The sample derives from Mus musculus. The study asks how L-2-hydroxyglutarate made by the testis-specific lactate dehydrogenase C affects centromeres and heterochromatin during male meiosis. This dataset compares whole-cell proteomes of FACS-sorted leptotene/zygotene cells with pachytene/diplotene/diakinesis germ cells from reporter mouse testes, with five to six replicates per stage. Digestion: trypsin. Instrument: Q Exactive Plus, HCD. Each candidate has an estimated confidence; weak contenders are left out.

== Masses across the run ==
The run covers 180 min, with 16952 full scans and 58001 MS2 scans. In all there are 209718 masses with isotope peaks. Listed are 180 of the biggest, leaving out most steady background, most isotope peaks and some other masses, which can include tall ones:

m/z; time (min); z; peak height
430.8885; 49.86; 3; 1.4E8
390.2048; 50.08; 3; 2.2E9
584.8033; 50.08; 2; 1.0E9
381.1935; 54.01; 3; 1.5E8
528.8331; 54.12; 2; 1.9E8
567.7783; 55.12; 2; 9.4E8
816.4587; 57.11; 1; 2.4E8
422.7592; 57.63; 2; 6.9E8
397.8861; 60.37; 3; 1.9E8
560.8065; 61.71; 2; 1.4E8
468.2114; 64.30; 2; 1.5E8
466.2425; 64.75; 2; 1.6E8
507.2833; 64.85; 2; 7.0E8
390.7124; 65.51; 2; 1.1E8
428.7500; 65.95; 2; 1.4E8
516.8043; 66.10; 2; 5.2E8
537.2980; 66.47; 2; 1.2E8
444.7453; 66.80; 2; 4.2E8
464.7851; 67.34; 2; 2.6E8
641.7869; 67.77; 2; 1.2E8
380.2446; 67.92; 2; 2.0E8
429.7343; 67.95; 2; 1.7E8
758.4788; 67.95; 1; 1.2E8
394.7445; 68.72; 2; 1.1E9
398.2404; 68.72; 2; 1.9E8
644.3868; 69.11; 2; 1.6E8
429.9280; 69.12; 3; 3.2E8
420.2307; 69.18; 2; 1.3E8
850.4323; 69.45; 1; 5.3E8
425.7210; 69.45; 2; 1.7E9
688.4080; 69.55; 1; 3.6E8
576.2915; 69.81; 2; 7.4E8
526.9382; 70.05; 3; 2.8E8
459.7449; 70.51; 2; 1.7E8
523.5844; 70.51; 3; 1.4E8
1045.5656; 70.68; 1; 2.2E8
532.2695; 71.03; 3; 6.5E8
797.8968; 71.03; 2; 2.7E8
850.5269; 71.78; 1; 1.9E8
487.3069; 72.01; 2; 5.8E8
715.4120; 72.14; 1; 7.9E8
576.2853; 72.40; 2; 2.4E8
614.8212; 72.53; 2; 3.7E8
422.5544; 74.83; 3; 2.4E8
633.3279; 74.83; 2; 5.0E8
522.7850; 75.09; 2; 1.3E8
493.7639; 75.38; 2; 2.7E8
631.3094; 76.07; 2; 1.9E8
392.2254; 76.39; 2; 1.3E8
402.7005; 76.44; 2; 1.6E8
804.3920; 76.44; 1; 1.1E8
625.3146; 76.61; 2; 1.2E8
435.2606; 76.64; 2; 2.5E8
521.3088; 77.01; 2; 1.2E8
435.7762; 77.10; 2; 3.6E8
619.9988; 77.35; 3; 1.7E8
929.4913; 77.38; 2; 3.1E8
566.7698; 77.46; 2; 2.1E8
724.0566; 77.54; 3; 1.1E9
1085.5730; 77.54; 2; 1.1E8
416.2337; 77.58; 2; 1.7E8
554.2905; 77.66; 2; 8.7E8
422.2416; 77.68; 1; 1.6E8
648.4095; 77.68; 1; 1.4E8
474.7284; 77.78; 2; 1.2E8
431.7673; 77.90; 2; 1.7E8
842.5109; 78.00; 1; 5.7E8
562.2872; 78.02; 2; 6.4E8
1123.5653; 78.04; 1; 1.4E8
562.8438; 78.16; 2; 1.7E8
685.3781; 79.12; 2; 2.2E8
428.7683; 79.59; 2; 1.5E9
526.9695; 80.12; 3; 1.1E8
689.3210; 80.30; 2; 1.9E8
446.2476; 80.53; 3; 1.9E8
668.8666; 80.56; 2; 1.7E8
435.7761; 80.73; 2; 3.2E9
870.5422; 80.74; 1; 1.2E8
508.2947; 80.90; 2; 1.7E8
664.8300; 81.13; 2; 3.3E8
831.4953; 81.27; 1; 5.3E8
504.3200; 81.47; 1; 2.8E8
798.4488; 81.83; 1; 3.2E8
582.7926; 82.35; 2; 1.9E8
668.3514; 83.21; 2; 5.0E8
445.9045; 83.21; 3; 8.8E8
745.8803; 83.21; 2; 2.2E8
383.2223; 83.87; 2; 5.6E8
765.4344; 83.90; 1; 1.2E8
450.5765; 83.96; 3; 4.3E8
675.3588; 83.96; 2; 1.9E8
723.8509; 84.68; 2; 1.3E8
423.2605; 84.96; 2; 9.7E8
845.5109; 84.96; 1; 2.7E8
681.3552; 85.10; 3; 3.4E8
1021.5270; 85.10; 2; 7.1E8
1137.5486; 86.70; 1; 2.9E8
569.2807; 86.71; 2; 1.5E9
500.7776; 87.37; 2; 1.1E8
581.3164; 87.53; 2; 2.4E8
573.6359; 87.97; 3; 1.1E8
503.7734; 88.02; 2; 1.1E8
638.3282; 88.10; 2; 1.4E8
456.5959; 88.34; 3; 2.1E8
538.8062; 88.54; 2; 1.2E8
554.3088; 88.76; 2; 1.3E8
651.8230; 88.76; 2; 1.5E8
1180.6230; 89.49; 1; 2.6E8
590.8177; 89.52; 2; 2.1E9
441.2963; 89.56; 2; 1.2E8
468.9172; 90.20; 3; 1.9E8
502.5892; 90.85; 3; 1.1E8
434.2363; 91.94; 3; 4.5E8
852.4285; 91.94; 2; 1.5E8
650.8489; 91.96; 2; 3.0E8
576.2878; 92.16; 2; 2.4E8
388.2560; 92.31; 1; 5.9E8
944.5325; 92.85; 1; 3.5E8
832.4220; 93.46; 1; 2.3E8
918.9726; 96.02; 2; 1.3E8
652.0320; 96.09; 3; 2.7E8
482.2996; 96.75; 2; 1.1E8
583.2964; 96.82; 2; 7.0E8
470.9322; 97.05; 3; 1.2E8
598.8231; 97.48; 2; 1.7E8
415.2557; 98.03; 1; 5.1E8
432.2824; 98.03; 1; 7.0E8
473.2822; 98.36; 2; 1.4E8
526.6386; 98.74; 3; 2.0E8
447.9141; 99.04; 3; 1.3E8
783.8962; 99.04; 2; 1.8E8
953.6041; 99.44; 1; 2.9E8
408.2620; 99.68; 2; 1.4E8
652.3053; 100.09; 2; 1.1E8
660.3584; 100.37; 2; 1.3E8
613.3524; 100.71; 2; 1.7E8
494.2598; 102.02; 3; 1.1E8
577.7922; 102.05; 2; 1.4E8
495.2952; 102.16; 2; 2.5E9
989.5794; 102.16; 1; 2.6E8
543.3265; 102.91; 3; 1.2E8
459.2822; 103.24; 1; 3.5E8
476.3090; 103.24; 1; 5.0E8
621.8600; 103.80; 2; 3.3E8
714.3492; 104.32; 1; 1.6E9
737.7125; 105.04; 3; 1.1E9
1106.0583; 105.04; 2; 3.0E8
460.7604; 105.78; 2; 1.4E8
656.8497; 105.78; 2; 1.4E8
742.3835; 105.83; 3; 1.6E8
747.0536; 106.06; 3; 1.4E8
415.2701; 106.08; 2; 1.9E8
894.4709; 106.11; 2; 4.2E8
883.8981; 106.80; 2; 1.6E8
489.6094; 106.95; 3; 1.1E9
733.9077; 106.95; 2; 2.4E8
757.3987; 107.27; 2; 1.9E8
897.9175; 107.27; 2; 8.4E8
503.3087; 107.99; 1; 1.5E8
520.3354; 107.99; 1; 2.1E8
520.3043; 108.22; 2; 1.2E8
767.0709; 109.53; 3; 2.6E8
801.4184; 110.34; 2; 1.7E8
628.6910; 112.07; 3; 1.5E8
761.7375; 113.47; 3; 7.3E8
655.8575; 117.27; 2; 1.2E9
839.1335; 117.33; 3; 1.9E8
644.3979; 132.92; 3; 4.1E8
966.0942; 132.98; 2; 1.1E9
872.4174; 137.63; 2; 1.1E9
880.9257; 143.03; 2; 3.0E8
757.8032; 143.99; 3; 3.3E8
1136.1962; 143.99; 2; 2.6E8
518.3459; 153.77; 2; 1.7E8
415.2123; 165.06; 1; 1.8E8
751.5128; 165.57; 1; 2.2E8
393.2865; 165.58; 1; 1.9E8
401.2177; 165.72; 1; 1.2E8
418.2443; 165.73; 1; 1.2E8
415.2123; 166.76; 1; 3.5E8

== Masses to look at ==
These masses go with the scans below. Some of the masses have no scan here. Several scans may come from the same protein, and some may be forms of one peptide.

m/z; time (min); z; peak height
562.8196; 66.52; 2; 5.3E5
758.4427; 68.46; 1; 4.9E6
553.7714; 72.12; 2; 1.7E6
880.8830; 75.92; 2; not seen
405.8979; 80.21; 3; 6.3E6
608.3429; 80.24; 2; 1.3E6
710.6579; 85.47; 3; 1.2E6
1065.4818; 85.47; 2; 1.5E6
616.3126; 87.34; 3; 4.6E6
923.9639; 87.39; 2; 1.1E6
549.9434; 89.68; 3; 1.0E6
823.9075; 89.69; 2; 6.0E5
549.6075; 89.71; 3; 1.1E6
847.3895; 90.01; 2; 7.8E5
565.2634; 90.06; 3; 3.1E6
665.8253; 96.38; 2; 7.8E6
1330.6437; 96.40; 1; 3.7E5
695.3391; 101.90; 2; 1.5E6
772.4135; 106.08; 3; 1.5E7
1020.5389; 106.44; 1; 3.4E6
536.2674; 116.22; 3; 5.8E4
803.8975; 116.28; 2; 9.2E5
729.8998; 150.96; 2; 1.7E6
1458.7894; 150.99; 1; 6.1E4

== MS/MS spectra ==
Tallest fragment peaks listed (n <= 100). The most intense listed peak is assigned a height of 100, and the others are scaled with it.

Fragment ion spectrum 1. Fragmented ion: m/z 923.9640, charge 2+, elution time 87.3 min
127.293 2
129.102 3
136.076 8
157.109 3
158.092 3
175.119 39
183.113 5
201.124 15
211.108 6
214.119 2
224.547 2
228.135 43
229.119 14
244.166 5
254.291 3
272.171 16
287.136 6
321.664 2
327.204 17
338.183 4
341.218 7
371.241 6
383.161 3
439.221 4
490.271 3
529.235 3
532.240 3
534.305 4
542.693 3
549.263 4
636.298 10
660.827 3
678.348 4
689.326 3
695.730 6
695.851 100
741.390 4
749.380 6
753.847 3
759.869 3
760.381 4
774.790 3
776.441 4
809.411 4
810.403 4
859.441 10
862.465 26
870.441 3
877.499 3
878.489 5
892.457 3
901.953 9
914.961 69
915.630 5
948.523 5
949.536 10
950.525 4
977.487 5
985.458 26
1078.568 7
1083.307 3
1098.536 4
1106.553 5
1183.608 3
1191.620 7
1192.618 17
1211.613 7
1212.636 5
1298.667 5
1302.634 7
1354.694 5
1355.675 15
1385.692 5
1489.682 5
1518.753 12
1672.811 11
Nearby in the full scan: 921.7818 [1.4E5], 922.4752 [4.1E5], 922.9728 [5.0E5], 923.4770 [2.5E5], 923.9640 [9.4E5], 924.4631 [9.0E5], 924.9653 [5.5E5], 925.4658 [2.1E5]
Interpreted peaks:
mz,ion
157.109,y1-H2O
158.092,y1-NH3
175.119,y1
201.124,a2
211.108,b2-H2O
229.119,b2
287.136,y2-NH3
439.221,b4-H2O
532.240,y5-NH3
549.263,y5
636.298,y6
695.851,y13^2
741.390,b7
749.380,y7
859.441,y16^2
862.465,y8
870.441,b8
914.961,precursor-H2O^2
977.487,y9
985.458,b9
1098.536,b10
1211.613,b11
1298.667,b12
1302.634,y12-NH3
1385.692,b13
1672.811,b16
Candidate: EVLDAGREDIISSGTER
How sure: almost certain, 99%
Source protein: X-linked lymphocyte-regulated protein 3C (Xlr3c, Q61806) (or a close relative)
Another precursor seems to contribute: INVYYNEATGGKYVPR, 2+, precursor 922.47. Ions: b2 228.135, y2 272.171, b3 327.204, y3 371.241, y4 534.305, y7 776.441, y9 948.523, y11 1191.620

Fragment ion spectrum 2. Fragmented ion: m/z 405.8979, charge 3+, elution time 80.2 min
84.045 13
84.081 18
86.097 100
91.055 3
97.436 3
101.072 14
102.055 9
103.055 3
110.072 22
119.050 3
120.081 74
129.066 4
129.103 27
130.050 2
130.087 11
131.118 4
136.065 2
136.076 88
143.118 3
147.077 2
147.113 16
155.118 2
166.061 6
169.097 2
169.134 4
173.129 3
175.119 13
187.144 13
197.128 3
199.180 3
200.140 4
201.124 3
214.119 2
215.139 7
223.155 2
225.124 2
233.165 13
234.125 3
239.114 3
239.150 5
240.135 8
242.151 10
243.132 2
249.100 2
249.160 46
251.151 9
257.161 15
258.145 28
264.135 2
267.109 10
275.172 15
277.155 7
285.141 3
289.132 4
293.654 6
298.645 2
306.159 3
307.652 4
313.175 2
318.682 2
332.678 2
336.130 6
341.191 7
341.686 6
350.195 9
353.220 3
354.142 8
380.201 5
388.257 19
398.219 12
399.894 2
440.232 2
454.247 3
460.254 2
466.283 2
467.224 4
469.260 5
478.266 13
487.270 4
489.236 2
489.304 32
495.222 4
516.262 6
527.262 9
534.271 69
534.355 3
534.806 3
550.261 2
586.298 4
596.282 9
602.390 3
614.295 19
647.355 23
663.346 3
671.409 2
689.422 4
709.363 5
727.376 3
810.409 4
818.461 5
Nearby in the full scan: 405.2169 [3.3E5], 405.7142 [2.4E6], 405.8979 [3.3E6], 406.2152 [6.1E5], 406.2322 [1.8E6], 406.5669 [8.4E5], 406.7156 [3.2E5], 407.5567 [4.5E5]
Interpreted peaks:
mz,ion
84.045,immonium E-H2O
84.081,immonium K-NH3
86.097,immonium L/I
101.072,immonium Q
102.055,immonium E
110.072,immonium H
120.081,immonium F
129.103,y1-H2O
130.087,y1-NH3
147.113,y1
173.129,int(SL-CO)
187.144,int(LT-CO)
197.128,int(LT-H2O)
201.124,int(SL)
215.139,int(LT)
223.155,int(IH-CO)
233.165,a2
239.114,int(HE-CO)
242.151,int(LQ)
249.100,int(HE-H2O)
251.151,int(IH)
257.161,y2-H2O
258.145,y2-NH3
264.135,b4^2
267.109,int(HE)
275.172,y2
298.645,b5-H2O^2
307.652,b5^2
336.130,int(HES-H2O)
354.142,int(HES)
388.257,y3
398.219,b3
399.894,precursor-H2O^3
467.224,int(IHES)
469.260,y8-H2O^2
478.266,y8^2
489.304,y4
527.262,b4
534.806,y9^2
586.298,a5
596.282,b5-H2O
602.390,y5
614.295,b5
671.409,y6-H2O
689.422,y6
709.363,b6-H2O
727.376,b6
810.409,b7-H2O
818.461,y7
Candidate: FIHESLTLQK
How sure: almost certain, 99%
Source protein: X-linked lymphocyte-regulated protein 3C (Xlr3c, Q61806) (or a close relative)

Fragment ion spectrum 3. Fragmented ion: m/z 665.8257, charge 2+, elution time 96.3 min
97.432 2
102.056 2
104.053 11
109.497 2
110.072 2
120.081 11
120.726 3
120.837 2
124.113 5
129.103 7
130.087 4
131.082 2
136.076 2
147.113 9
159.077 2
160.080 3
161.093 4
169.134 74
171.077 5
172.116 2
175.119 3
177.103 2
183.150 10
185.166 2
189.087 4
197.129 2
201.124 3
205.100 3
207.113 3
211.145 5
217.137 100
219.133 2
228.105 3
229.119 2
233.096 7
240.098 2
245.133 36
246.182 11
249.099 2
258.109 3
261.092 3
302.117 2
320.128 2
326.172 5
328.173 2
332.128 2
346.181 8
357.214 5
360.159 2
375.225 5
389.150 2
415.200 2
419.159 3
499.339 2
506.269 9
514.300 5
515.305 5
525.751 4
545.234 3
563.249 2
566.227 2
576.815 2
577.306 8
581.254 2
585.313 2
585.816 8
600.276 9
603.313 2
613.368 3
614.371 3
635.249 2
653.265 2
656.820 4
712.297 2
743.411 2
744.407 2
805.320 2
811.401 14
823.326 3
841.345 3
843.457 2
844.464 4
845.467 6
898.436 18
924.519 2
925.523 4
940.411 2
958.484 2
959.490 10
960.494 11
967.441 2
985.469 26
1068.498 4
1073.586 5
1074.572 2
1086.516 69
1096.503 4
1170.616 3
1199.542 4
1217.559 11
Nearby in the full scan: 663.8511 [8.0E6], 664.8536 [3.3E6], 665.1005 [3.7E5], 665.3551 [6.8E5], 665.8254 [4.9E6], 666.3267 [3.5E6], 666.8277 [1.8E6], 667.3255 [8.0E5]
Interpreted peaks:
mz,ion
102.056,immonium E
104.053,immonium M
120.081,immonium F
129.103,y1-H2O
130.087,y1-NH3
131.082,int(SA-CO)
147.113,y1
159.077,int(SA)
161.093,int(TS-CO)
171.077,int(TS-H2O)
189.087,int(TS)
201.124,int(EV-CO)
205.100,int(MT-CO)
217.137,a2
229.119,int(EV)
233.096,int(MT)
245.133,b2
246.182,y2
261.092,int(ME)
302.117,int(MTS-H2O)
320.128,int(MTS)
328.173,b3-H2O
332.128,int(AME)
346.181,b3
357.214,y3-H2O
360.159,int(MEV)
375.225,y3
415.200,b4-H2O
419.159,int(SAME)
506.269,y4
577.306,y5
600.276,y11-H2O^2
656.820,precursor-H2O^2
811.401,y7
898.436,y8
985.469,y9
1068.498,y10-H2O
1086.516,y10
1199.542,y11-H2O
1217.559,y11
Candidate: IMTSSFSAMEVK
How sure: almost certain, 99%
Source protein: X-linked lymphocyte-regulated protein 3C (Xlr3c, Q61806) (or a close relative)

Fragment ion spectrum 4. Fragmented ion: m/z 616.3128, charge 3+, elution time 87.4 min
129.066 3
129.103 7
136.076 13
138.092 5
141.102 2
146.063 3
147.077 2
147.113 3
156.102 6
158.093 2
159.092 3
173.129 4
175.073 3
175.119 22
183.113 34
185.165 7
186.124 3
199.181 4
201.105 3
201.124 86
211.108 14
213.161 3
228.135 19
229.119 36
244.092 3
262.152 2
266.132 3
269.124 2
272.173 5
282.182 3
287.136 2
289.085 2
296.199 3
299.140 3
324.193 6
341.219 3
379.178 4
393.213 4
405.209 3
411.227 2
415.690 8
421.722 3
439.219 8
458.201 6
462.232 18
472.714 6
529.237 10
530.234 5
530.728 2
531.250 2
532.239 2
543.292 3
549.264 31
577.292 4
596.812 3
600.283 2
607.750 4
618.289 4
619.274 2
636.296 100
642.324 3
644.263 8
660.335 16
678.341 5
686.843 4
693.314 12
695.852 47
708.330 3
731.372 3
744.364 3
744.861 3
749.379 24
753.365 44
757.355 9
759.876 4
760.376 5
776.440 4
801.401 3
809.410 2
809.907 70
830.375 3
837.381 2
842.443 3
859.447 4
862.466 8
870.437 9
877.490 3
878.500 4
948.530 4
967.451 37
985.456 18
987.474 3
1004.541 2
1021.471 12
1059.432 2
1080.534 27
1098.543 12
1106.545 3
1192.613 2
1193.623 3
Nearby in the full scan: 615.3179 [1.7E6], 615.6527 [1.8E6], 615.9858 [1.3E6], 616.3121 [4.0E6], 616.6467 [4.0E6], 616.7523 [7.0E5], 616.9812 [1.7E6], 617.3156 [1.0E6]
Same neutral mass as scan 1, at another charge and at about the same time. Shared peaks include that scan's b10, y1, y5, y6, y7, y8, y13^2 and y16^2.
Interpreted peaks:
mz,ion
129.066,int(AG)
147.077,int(SS-CO)
158.093,y1-NH3
175.073,int(SS)
175.119,y1
185.165,int(VL-CO)
201.124,a2
211.108,b2-H2O
213.161,int(VL)
229.119,b2
244.092,int(DAG)
266.132,y5-H2O^2
287.136,y2-NH3
324.193,b3-H2O
405.209,y3
439.219,b4-H2O
458.201,int(GRED)
462.232,y4
531.250,y5-H2O
532.239,y5-NH3
549.264,y5
618.289,y6-H2O
619.274,y6-NH3
636.296,y6
660.335,y12^2
686.843,y13-H2O^2
695.852,y13^2
731.372,y7-H2O
744.364,y14-H2O^2
744.861,y14-H2O^2 iso1
749.379,y7
753.365,y14^2
801.401,y15-NH3^2
809.907,y15^2
842.443,a8
859.447,y16^2
862.466,y8
870.437,b8
967.451,b9-H2O
985.456,b9
1080.534,b10-H2O
1098.543,b10
1106.545,y10
1193.623,b11-H2O
Candidate: EVLDAGREDIISSGTER
How sure: almost certain, 99%
Source protein: X-linked lymphocyte-regulated protein 3C (Xlr3c, Q61806) (or a close relative)

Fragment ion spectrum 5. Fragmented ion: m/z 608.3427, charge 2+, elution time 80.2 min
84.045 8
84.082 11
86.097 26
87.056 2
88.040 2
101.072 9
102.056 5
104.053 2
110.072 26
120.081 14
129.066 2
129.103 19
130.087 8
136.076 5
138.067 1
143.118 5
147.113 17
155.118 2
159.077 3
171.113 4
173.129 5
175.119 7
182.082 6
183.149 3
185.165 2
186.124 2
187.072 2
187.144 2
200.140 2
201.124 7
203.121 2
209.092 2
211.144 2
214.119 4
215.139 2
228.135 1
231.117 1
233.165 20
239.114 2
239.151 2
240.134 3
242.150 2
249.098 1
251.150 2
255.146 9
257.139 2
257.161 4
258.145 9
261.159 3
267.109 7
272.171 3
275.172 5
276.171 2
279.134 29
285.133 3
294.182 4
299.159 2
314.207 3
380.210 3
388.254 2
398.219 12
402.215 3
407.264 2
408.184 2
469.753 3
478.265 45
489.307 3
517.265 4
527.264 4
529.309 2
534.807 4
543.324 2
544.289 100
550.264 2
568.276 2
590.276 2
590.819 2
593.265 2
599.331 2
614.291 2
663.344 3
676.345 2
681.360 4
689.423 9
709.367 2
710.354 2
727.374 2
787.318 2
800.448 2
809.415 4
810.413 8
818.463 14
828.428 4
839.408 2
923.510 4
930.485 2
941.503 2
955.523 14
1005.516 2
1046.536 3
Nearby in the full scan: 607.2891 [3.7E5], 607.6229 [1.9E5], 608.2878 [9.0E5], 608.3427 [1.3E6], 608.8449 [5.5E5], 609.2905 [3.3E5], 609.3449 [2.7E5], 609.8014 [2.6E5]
Same neutral mass as scan 2, in a different charge state and at about the same time. The peaks in common include scan 2's y1, y2, y3, y4, y6, y7, y8^2 and y9^2.
Interpreted peaks:
mz,ion
84.045,immonium E-H2O
84.082,immonium K-NH3
86.097,immonium L/I
101.072,immonium Q
102.056,immonium E
110.072,immonium H
120.081,immonium F
129.103,y1-H2O
130.087,y1-NH3
147.113,y1
173.129,int(SL-CO)
187.144,int(LT-CO)
201.124,int(SL)
215.139,int(LT)
233.165,a2
239.114,int(HE-CO)
242.150,int(LQ)
249.098,int(HE-H2O)
251.150,int(IH)
257.161,y2-H2O
258.145,y2-NH3
261.159,b2
267.109,int(HE)
275.172,y2
380.210,b3-H2O
388.254,y3
398.219,b3
469.753,y8-NH3^2
478.265,y8^2
489.307,y4
527.264,b4
534.807,y9^2
599.331,precursor-H2O^2
614.291,b5
689.423,y6
709.367,b6-H2O
727.374,b6
800.448,y7-H2O
810.413,b7-H2O
818.463,y7
828.428,b7
923.510,b8-H2O
941.503,b8
955.523,y8
Candidate: FIHESLTLQK
How sure: almost certain, 99%
Source protein: X-linked lymphocyte-regulated protein 3C (Xlr3c, Q61806) (or a close relative)

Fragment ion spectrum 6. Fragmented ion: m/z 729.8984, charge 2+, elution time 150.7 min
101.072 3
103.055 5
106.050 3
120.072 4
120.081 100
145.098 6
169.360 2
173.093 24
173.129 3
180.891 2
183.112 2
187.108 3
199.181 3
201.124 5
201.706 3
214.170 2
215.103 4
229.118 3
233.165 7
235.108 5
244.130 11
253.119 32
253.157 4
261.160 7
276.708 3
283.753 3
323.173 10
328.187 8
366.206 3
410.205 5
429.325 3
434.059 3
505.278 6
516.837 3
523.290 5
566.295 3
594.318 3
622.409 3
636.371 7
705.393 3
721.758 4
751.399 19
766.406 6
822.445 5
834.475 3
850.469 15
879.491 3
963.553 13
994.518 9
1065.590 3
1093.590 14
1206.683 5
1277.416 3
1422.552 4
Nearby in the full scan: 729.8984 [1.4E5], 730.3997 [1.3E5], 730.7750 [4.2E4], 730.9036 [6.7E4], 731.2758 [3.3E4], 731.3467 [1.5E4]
Interpreted peaks:
mz,ion
101.072,immonium Q
106.050,y1
120.081,immonium F
145.098,a2
173.093,b2
173.129,int(SL-CO)
183.112,int(SL-H2O)
187.108,int(DV-CO)
201.124,int(SL)
215.103,int(DV)
229.118,int(LD)
233.165,int(LF-CO)
235.108,y2-H2O
244.130,b3
253.119,y2
261.160,int(LF)
323.173,b4-H2O
328.187,int(LDV)
366.206,y3
410.205,int(PPQS)
523.290,int(PPQSL)
566.295,b6
636.371,int(PPQSLL)
766.406,b8
879.491,b9
994.518,b10
1065.590,a11
1093.590,b11
1206.683,b12
Candidate: TAAPPQSLLDVLFS
How sure: almost certain, 99%
Source protein: X-linked lymphocyte-regulated protein 3C (Xlr3c, Q61806) (or a close relative)

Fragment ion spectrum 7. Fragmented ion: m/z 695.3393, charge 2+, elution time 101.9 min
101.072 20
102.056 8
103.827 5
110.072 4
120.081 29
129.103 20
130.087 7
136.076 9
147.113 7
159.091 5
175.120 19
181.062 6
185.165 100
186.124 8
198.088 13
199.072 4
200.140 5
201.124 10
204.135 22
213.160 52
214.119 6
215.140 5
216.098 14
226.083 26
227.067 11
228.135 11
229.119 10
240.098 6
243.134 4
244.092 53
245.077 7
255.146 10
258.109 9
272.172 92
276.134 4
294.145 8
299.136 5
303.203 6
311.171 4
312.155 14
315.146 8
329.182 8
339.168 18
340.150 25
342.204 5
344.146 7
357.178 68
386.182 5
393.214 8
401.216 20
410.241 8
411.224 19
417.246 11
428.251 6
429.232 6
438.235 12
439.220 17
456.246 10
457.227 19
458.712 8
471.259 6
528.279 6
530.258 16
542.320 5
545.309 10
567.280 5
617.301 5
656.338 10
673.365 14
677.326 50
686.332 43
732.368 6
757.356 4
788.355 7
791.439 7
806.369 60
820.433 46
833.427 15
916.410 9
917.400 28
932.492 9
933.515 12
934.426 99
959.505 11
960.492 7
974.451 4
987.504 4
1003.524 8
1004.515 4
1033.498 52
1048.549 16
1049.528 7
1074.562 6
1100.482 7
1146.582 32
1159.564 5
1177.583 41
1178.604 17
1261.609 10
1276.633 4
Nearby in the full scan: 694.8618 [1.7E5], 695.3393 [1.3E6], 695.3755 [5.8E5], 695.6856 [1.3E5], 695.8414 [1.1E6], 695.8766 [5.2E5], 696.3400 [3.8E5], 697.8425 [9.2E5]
Interpreted peaks:
mz,ion
101.072,a1
102.056,immonium E
120.081,immonium F
175.120,y1
185.165,int(LV-CO)
200.140,int(VQ-CO)
201.124,int(DL-CO)
213.160,int(LV)
216.098,a2
226.083,b2-H2O
227.067,b2-NH3
228.135,int(VQ)
229.119,int(DL)
240.098,int(QE-H2O)
244.092,b2
255.146,y2-NH3
258.109,int(QE)
272.172,y2
329.182,a3
339.168,y5^2
340.150,b3-NH3
357.178,b3
401.216,y3
428.251,a4
438.235,b4-H2O
439.220,b4-NH3
456.246,b4
458.712,y7-H2O^2
530.258,y4
567.280,b5-NH3
677.326,y5
686.332,precursor-H2O^2
788.355,y6-H2O
806.369,y6
916.410,y7-H2O
917.400,y7-NH3
934.426,y7
1033.498,y8
1100.482,b9-H2O
1146.582,y9
1261.609,y10
Candidate: QDLVQEFEEPR
How sure: almost certain, 99%
Source protein: X-linked lymphocyte-regulated protein 3C (Xlr3c, Q61806)
Another precursor seems to contribute: GWAAAVTFNPQAR, 2+, precursor 694.86. Ions: b3 315.146, b4 386.182, y7 833.427, y8 932.492

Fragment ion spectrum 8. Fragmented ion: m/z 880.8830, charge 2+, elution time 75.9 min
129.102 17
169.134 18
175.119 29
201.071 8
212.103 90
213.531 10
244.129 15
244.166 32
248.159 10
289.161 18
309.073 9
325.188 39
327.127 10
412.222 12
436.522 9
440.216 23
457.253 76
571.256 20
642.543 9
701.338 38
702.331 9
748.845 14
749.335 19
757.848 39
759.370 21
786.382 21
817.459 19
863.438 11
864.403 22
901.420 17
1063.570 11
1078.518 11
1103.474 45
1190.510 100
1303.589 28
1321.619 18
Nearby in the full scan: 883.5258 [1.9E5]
Interpreted peaks:
mz,ion
175.119,y1
212.103,int(PN)
289.161,y2
325.188,int(PNL)
412.222,int(PNLS)
440.216,int(DPNL)
457.253,y4
571.256,b5
748.845,y14-H2O^2
749.335,y14-NH3^2
757.848,y14^2
786.382,y7
901.420,y8
1103.474,y10
1190.510,y11
1303.589,y12
Candidate: MDPNLSSDDSQNPANR
How sure: almost certain, 99%
Source protein: a variant or close relative of X-linked lymphocyte-regulated protein 3C (Xlr3c, Q61806)

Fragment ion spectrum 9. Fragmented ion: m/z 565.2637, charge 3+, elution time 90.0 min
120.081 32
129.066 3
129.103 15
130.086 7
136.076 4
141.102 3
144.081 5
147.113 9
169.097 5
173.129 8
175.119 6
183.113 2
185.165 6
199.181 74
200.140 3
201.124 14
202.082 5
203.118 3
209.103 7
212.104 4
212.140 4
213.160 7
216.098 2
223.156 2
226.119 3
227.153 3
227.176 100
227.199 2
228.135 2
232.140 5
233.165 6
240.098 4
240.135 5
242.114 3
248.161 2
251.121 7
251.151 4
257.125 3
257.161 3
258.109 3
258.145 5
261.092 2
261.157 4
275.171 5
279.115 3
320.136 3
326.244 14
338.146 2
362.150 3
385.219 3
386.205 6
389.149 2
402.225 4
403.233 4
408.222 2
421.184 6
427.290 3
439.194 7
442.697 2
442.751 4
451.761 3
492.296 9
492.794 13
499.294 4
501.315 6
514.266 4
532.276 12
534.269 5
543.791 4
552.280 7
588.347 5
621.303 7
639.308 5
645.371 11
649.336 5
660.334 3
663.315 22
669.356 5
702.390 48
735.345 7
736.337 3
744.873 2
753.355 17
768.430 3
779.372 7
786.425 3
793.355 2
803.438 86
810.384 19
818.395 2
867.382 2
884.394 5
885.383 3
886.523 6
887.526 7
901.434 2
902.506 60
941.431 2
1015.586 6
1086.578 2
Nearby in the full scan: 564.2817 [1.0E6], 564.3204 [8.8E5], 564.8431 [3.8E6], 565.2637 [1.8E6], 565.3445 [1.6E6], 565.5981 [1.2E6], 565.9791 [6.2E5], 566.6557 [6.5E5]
Interpreted peaks:
mz,ion
120.081,immonium F
129.103,y1-H2O
130.086,y1-NH3
147.113,y1
209.103,b2
257.161,y2-H2O
258.145,y2-NH3
275.171,y2
320.136,b3-H2O
338.146,b3
385.219,y3-H2O
386.205,y3-NH3
389.149,int(MEQ)
403.233,y3
421.184,b4-H2O
439.194,b4
442.697,b8^2
514.266,y4-H2O
532.276,y4
534.269,b5-H2O
552.280,b5
621.303,b6-H2O
639.308,b6
663.315,y5
735.345,b7-H2O
753.355,b7
793.355,y6-NH3
810.384,y6
884.394,b8
941.431,y7
Candidate: HAETLSNMFMEQQK
How sure: almost certain, 99%
Source protein: X-linked lymphocyte-regulated protein 3C (Xlr3c, Q61806) (or a close relative)
Another precursor seems to contribute: ILVTGGSGLVGR, 2+, precursor 564.84. Ions: y1 175.119, b2 227.176, y2 232.140, b3 326.244, b4 427.290, y5 501.315, y6 588.347, y7 645.371, y8 702.390, y9 803.438, y10 902.506, y11 1015.586

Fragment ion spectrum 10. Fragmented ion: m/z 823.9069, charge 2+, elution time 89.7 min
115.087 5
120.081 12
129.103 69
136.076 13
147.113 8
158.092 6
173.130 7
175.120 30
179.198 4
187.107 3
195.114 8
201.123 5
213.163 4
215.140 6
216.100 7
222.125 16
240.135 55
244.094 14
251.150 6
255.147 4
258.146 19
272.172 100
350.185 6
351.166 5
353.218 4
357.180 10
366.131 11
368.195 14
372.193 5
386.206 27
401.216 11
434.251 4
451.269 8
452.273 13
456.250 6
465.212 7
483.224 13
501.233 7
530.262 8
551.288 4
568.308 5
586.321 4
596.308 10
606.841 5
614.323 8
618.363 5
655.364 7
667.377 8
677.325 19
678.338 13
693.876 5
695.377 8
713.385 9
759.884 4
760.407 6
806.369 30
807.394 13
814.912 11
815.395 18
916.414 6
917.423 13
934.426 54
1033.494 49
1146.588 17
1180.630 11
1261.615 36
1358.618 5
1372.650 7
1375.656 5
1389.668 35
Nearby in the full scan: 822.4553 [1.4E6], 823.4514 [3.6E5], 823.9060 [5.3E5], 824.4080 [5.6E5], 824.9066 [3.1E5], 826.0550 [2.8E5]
Against scan 7, this peptide measures about 257.14 Da heavier. The peaks in common include that scan's y3, y4, y5, y6, y7, y8, y9 and y10. Moved by the same mass: scan 7's b2 to 501.233 (b4 here), b3 to 614.323 (b5 here), b4 to 713.385 (b6 here).
Interpreted peaks:
mz,ion
120.081,immonium F
158.092,y1-NH3
175.120,y1
213.163,int(LV)
216.100,int(QD-CO)
240.135,b2-H2O
244.094,int(QD)
255.147,y2-NH3
258.146,b2
272.172,y2
357.180,int(QDL)
368.195,b3-H2O
386.206,b3
401.216,y3
456.250,int(QDLV)
483.224,b4-H2O
501.233,b4
530.262,y4
586.321,a5
596.308,b5-H2O
614.323,b5
677.325,y5
695.377,b6-H2O
713.385,b6
806.369,y6
814.912,precursor-H2O^2
815.395,precursor-NH3^2
916.414,y7-H2O
934.426,y7
1033.494,y8
1146.588,y9
1261.615,y10
1358.618,b11-NH3
1372.650,y11-NH3
1375.656,b11
1389.668,y11
Candidate: EKQDLVQEFEEPR
How sure: almost certain, 99%
Source protein: X-linked lymphocyte-regulated protein 3C (Xlr3c, Q61806)

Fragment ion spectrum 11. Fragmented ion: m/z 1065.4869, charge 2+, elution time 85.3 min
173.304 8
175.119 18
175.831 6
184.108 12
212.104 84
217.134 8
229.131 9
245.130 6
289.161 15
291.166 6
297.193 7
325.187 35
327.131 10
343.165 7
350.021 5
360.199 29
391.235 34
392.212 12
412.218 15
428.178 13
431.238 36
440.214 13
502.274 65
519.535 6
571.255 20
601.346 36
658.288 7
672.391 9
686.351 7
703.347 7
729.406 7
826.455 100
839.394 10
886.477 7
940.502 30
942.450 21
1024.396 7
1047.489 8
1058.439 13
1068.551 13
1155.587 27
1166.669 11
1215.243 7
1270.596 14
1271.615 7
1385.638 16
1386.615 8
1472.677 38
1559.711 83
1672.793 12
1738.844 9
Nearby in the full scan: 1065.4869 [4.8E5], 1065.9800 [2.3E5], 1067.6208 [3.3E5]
Interpreted peaks:
mz,ion
175.119,y1
184.108,int(PN-CO)
212.104,int(PN)
289.161,y2
325.187,int(PNL)
327.131,int(DPN)
360.199,y3
412.218,int(PNLS)
431.238,y4
440.214,int(DPNL)
502.274,y5
571.255,b5
601.346,y6
658.288,b6
672.391,y7
729.406,y8
826.455,y9
940.502,y10
942.450,y19^2
1068.551,y11
1155.587,y12
1385.638,y14
1472.677,y15
1559.711,y16
1672.793,y17
Candidate: MDPNLSSDDSQNPGAVAAANR
How sure: almost certain, 99%
Source protein: X-linked lymphocyte-regulated protein 3C (Xlr3c, Q61806) (or a close relative)

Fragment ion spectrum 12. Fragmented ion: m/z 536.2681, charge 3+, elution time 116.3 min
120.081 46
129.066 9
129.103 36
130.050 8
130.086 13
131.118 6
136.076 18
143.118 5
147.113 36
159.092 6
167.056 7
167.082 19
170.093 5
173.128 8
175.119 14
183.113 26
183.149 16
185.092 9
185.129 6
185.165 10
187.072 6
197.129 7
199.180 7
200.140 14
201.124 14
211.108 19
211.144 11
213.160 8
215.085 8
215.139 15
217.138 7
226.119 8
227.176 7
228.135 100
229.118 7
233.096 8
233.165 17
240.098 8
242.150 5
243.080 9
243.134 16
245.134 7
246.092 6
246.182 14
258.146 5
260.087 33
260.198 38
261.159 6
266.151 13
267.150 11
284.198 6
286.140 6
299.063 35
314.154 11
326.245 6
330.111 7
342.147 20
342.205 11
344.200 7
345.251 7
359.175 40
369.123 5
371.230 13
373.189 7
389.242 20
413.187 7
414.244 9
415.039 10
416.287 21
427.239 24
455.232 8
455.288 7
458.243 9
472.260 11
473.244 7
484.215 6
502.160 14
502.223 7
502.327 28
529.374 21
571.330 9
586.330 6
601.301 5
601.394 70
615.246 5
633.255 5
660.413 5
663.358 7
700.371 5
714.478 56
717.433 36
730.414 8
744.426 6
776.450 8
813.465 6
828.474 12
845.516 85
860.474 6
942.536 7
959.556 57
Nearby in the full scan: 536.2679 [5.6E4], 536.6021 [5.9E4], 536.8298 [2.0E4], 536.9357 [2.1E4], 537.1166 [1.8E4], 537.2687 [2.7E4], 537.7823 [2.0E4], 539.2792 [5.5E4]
Interpreted peaks:
mz,ion
129.103,y1-H2O
130.086,y1-NH3
147.113,y1
173.128,y3^2
233.096,a2
243.080,b2-H2O
246.182,y2
330.111,b3-H2O
345.251,y3
416.287,y4
502.160,b5-H2O
529.374,y5
615.246,b6-H2O
633.255,b6
660.413,y6
717.433,y7
828.474,y8-NH3
Candidate: EMSGDLEQGMLAVVK
How sure: highly likely, 90%
Source protein: Annexin A11 (Anxa11, P97384)

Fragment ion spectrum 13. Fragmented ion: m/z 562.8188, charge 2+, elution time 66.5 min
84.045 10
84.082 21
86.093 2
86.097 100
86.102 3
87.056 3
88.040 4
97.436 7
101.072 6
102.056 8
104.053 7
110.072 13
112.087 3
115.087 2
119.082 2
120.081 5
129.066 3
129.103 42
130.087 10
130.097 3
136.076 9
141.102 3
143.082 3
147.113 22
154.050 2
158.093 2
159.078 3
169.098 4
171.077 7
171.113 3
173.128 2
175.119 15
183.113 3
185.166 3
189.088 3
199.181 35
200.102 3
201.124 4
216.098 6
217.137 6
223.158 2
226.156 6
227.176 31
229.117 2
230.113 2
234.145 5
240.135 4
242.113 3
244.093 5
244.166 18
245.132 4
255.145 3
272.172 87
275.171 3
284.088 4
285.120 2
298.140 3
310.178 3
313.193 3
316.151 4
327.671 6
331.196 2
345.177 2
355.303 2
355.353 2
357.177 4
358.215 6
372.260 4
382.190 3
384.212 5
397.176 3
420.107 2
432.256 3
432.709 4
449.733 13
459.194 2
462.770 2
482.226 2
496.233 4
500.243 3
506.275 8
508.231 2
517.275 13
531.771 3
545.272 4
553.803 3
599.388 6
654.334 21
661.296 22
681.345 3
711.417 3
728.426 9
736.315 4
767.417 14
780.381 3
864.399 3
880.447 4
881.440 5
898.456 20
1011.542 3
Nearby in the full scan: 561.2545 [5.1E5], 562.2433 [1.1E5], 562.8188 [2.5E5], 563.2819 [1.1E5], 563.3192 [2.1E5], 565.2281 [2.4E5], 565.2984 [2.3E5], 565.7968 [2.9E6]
Interpreted peaks:
mz,ion
84.045,immonium Q-NH3
84.082,immonium K-NH3
86.097,immonium L/I
87.056,immonium N
101.072,immonium Q
104.053,immonium M
110.072,immonium H
129.103,y1-H2O
130.087,y1-NH3
147.113,y1
199.181,a2
217.137,int(LM-CO)
227.176,b2
245.132,int(LM)
275.171,y2
327.671,y5^2
358.215,b3
382.190,int(MLH)
384.212,y6^2
449.733,y7^2
496.233,int(MLHN)
500.243,y4-NH3
506.275,y8^2
508.231,int(HNQQ)
517.275,y4
654.334,y5
767.417,y6
881.440,y7-NH3
898.456,y7
1011.542,y8
Candidate: LLMLHNQQK
How sure: almost certain, 99%
Source protein: X-linked lymphocyte-regulated protein 3C (Xlr3c, Q61806) (or a close relative)

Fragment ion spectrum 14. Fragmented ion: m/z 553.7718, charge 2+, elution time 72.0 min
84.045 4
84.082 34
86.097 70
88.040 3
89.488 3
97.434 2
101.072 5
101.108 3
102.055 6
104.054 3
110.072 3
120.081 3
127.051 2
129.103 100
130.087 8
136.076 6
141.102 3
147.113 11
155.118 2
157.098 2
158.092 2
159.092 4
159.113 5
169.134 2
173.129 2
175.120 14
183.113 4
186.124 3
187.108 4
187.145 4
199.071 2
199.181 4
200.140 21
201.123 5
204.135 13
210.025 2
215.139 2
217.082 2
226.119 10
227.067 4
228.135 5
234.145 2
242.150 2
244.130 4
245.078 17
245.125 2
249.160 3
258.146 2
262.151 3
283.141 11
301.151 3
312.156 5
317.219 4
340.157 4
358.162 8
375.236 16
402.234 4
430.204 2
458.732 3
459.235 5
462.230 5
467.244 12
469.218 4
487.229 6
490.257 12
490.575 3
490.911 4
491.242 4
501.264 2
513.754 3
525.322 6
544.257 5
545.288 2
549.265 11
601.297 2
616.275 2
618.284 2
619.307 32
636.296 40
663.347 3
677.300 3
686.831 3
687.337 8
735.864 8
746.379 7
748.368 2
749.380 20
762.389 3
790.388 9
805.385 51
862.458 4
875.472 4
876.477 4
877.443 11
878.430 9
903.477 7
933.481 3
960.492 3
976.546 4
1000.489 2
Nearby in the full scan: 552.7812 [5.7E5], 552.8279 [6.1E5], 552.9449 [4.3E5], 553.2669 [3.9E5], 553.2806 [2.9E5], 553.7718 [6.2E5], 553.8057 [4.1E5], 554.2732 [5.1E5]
Relative to scan 1, the neutral mass is about 740.38 Da lighter. Recurring here: that scan's y1, y5, y6, y7 and y8. Moved by the same mass: scan 1's b9 to 245.078 (b2 here).
Interpreted peaks:
mz,ion
84.045,immonium E-H2O
86.097,immonium L/I
88.040,immonium D
102.055,a1
158.092,y1-NH3
175.120,y1
217.082,a2
227.067,b2-H2O
245.078,b2
358.162,b3
462.230,y4
549.265,y5
618.284,y6-H2O
636.296,y6
749.380,y7
862.458,y8
Candidate: EDIISSGTER
How sure: highly likely, 95%
Source protein: X-linked lymphocyte-regulated protein 3C (Xlr3c, Q61806) (or a close relative)
Another precursor seems to contribute: GDKWEDLSR, 2+, precursor 553.27. Ions: y2 262.151, b3 301.151, y3 375.236, b4 487.229, b5 616.275, y5 619.307, y6 805.385, y7 933.481

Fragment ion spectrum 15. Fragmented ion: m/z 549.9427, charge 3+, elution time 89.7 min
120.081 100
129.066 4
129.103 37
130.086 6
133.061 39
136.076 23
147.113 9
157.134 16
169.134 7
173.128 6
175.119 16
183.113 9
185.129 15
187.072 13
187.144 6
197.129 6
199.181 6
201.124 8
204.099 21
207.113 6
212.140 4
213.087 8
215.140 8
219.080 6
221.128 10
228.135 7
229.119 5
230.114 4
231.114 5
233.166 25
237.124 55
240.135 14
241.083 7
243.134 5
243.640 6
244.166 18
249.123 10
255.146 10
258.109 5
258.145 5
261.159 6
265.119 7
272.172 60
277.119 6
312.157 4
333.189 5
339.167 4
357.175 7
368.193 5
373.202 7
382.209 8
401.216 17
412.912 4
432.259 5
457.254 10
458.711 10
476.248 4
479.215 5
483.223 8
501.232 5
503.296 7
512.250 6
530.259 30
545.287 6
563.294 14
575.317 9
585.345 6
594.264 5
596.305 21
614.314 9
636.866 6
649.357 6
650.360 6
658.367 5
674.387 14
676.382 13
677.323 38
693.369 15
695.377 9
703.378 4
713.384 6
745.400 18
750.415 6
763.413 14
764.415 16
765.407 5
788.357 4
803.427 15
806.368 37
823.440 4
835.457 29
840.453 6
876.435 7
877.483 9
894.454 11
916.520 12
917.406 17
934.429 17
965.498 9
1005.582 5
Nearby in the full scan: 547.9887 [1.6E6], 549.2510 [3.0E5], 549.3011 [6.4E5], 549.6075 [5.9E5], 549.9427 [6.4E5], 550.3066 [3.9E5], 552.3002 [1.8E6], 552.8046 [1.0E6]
Interpreted peaks:
mz,ion
120.081,immonium F
175.119,y1
240.135,b2-H2O
255.146,y2-NH3
258.145,b2
272.172,y2
339.167,y5^2
357.175,int(QDL)
368.193,b3-H2O
401.216,y3
458.711,y7-H2O^2
483.223,b4-H2O
501.232,b4
512.250,y4-H2O
530.259,y4
596.305,b5-H2O
614.314,b5
677.323,y5
695.377,b6-H2O
713.384,b6
788.357,y6-H2O
806.368,y6
823.440,b7-H2O
917.406,y7-NH3
934.429,y7
Candidate: EKQDLVQEFEEPR via the M+1 peak
How sure: almost certain, 99%
Source protein: X-linked lymphocyte-regulated protein 3C (Xlr3c, Q61806)

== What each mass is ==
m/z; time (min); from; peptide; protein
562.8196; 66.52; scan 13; LLMLHNQQK; Xlr3c (or a close relative)
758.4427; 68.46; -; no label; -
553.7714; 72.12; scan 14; EDIISSGTER; Xlr3c (or a close relative)
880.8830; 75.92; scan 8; MDPNLSSDDSQNPANR; a variant or close relative of Xlr3c
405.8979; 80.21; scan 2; FIHESLTLQK; Xlr3c (or a close relative)
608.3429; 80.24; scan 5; FIHESLTLQK; Xlr3c (or a close relative)
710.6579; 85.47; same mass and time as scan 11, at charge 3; MDPNLSSDDSQNPGAVAAANR; Xlr3c (or a close relative)
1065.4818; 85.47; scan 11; MDPNLSSDDSQNPGAVAAANR; Xlr3c (or a close relative)
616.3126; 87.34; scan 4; EVLDAGREDIISSGTER; Xlr3c (or a close relative)
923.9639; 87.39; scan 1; EVLDAGREDIISSGTER; Xlr3c (or a close relative)
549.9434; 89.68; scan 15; EKQDLVQEFEEPR via the M+1 peak; Xlr3c
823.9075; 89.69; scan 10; EKQDLVQEFEEPR; Xlr3c
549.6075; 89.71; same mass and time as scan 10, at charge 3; EKQDLVQEFEEPR; Xlr3c
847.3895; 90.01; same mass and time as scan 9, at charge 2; HAETLSNMFMEQQK; Xlr3c (or a close relative)
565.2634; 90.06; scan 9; HAETLSNMFMEQQK; Xlr3c (or a close relative)
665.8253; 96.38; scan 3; IMTSSFSAMEVK; Xlr3c (or a close relative)
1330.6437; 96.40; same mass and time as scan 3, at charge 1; IMTSSFSAMEVK; Xlr3c (or a close relative)
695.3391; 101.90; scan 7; QDLVQEFEEPR; Xlr3c
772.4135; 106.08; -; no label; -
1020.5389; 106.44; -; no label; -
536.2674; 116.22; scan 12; EMSGDLEQGMLAVVK; Anxa11
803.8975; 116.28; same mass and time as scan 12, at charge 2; EMSGDLEQGMLAVVK; Anxa11
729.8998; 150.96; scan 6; TAAPPQSLLDVLFS; Xlr3c (or a close relative)
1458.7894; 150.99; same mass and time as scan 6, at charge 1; TAAPPQSLLDVLFS; Xlr3c (or a close relative)

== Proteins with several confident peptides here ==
- Scans 1, 2, 3, 4, 5, 6, 7, 8, 9, 10, 11, 13, 14 and 15: 11 peptides of X-linked lymphocyte-regulated protein 3C (Xlr3c, Q61806) or of its close relatives.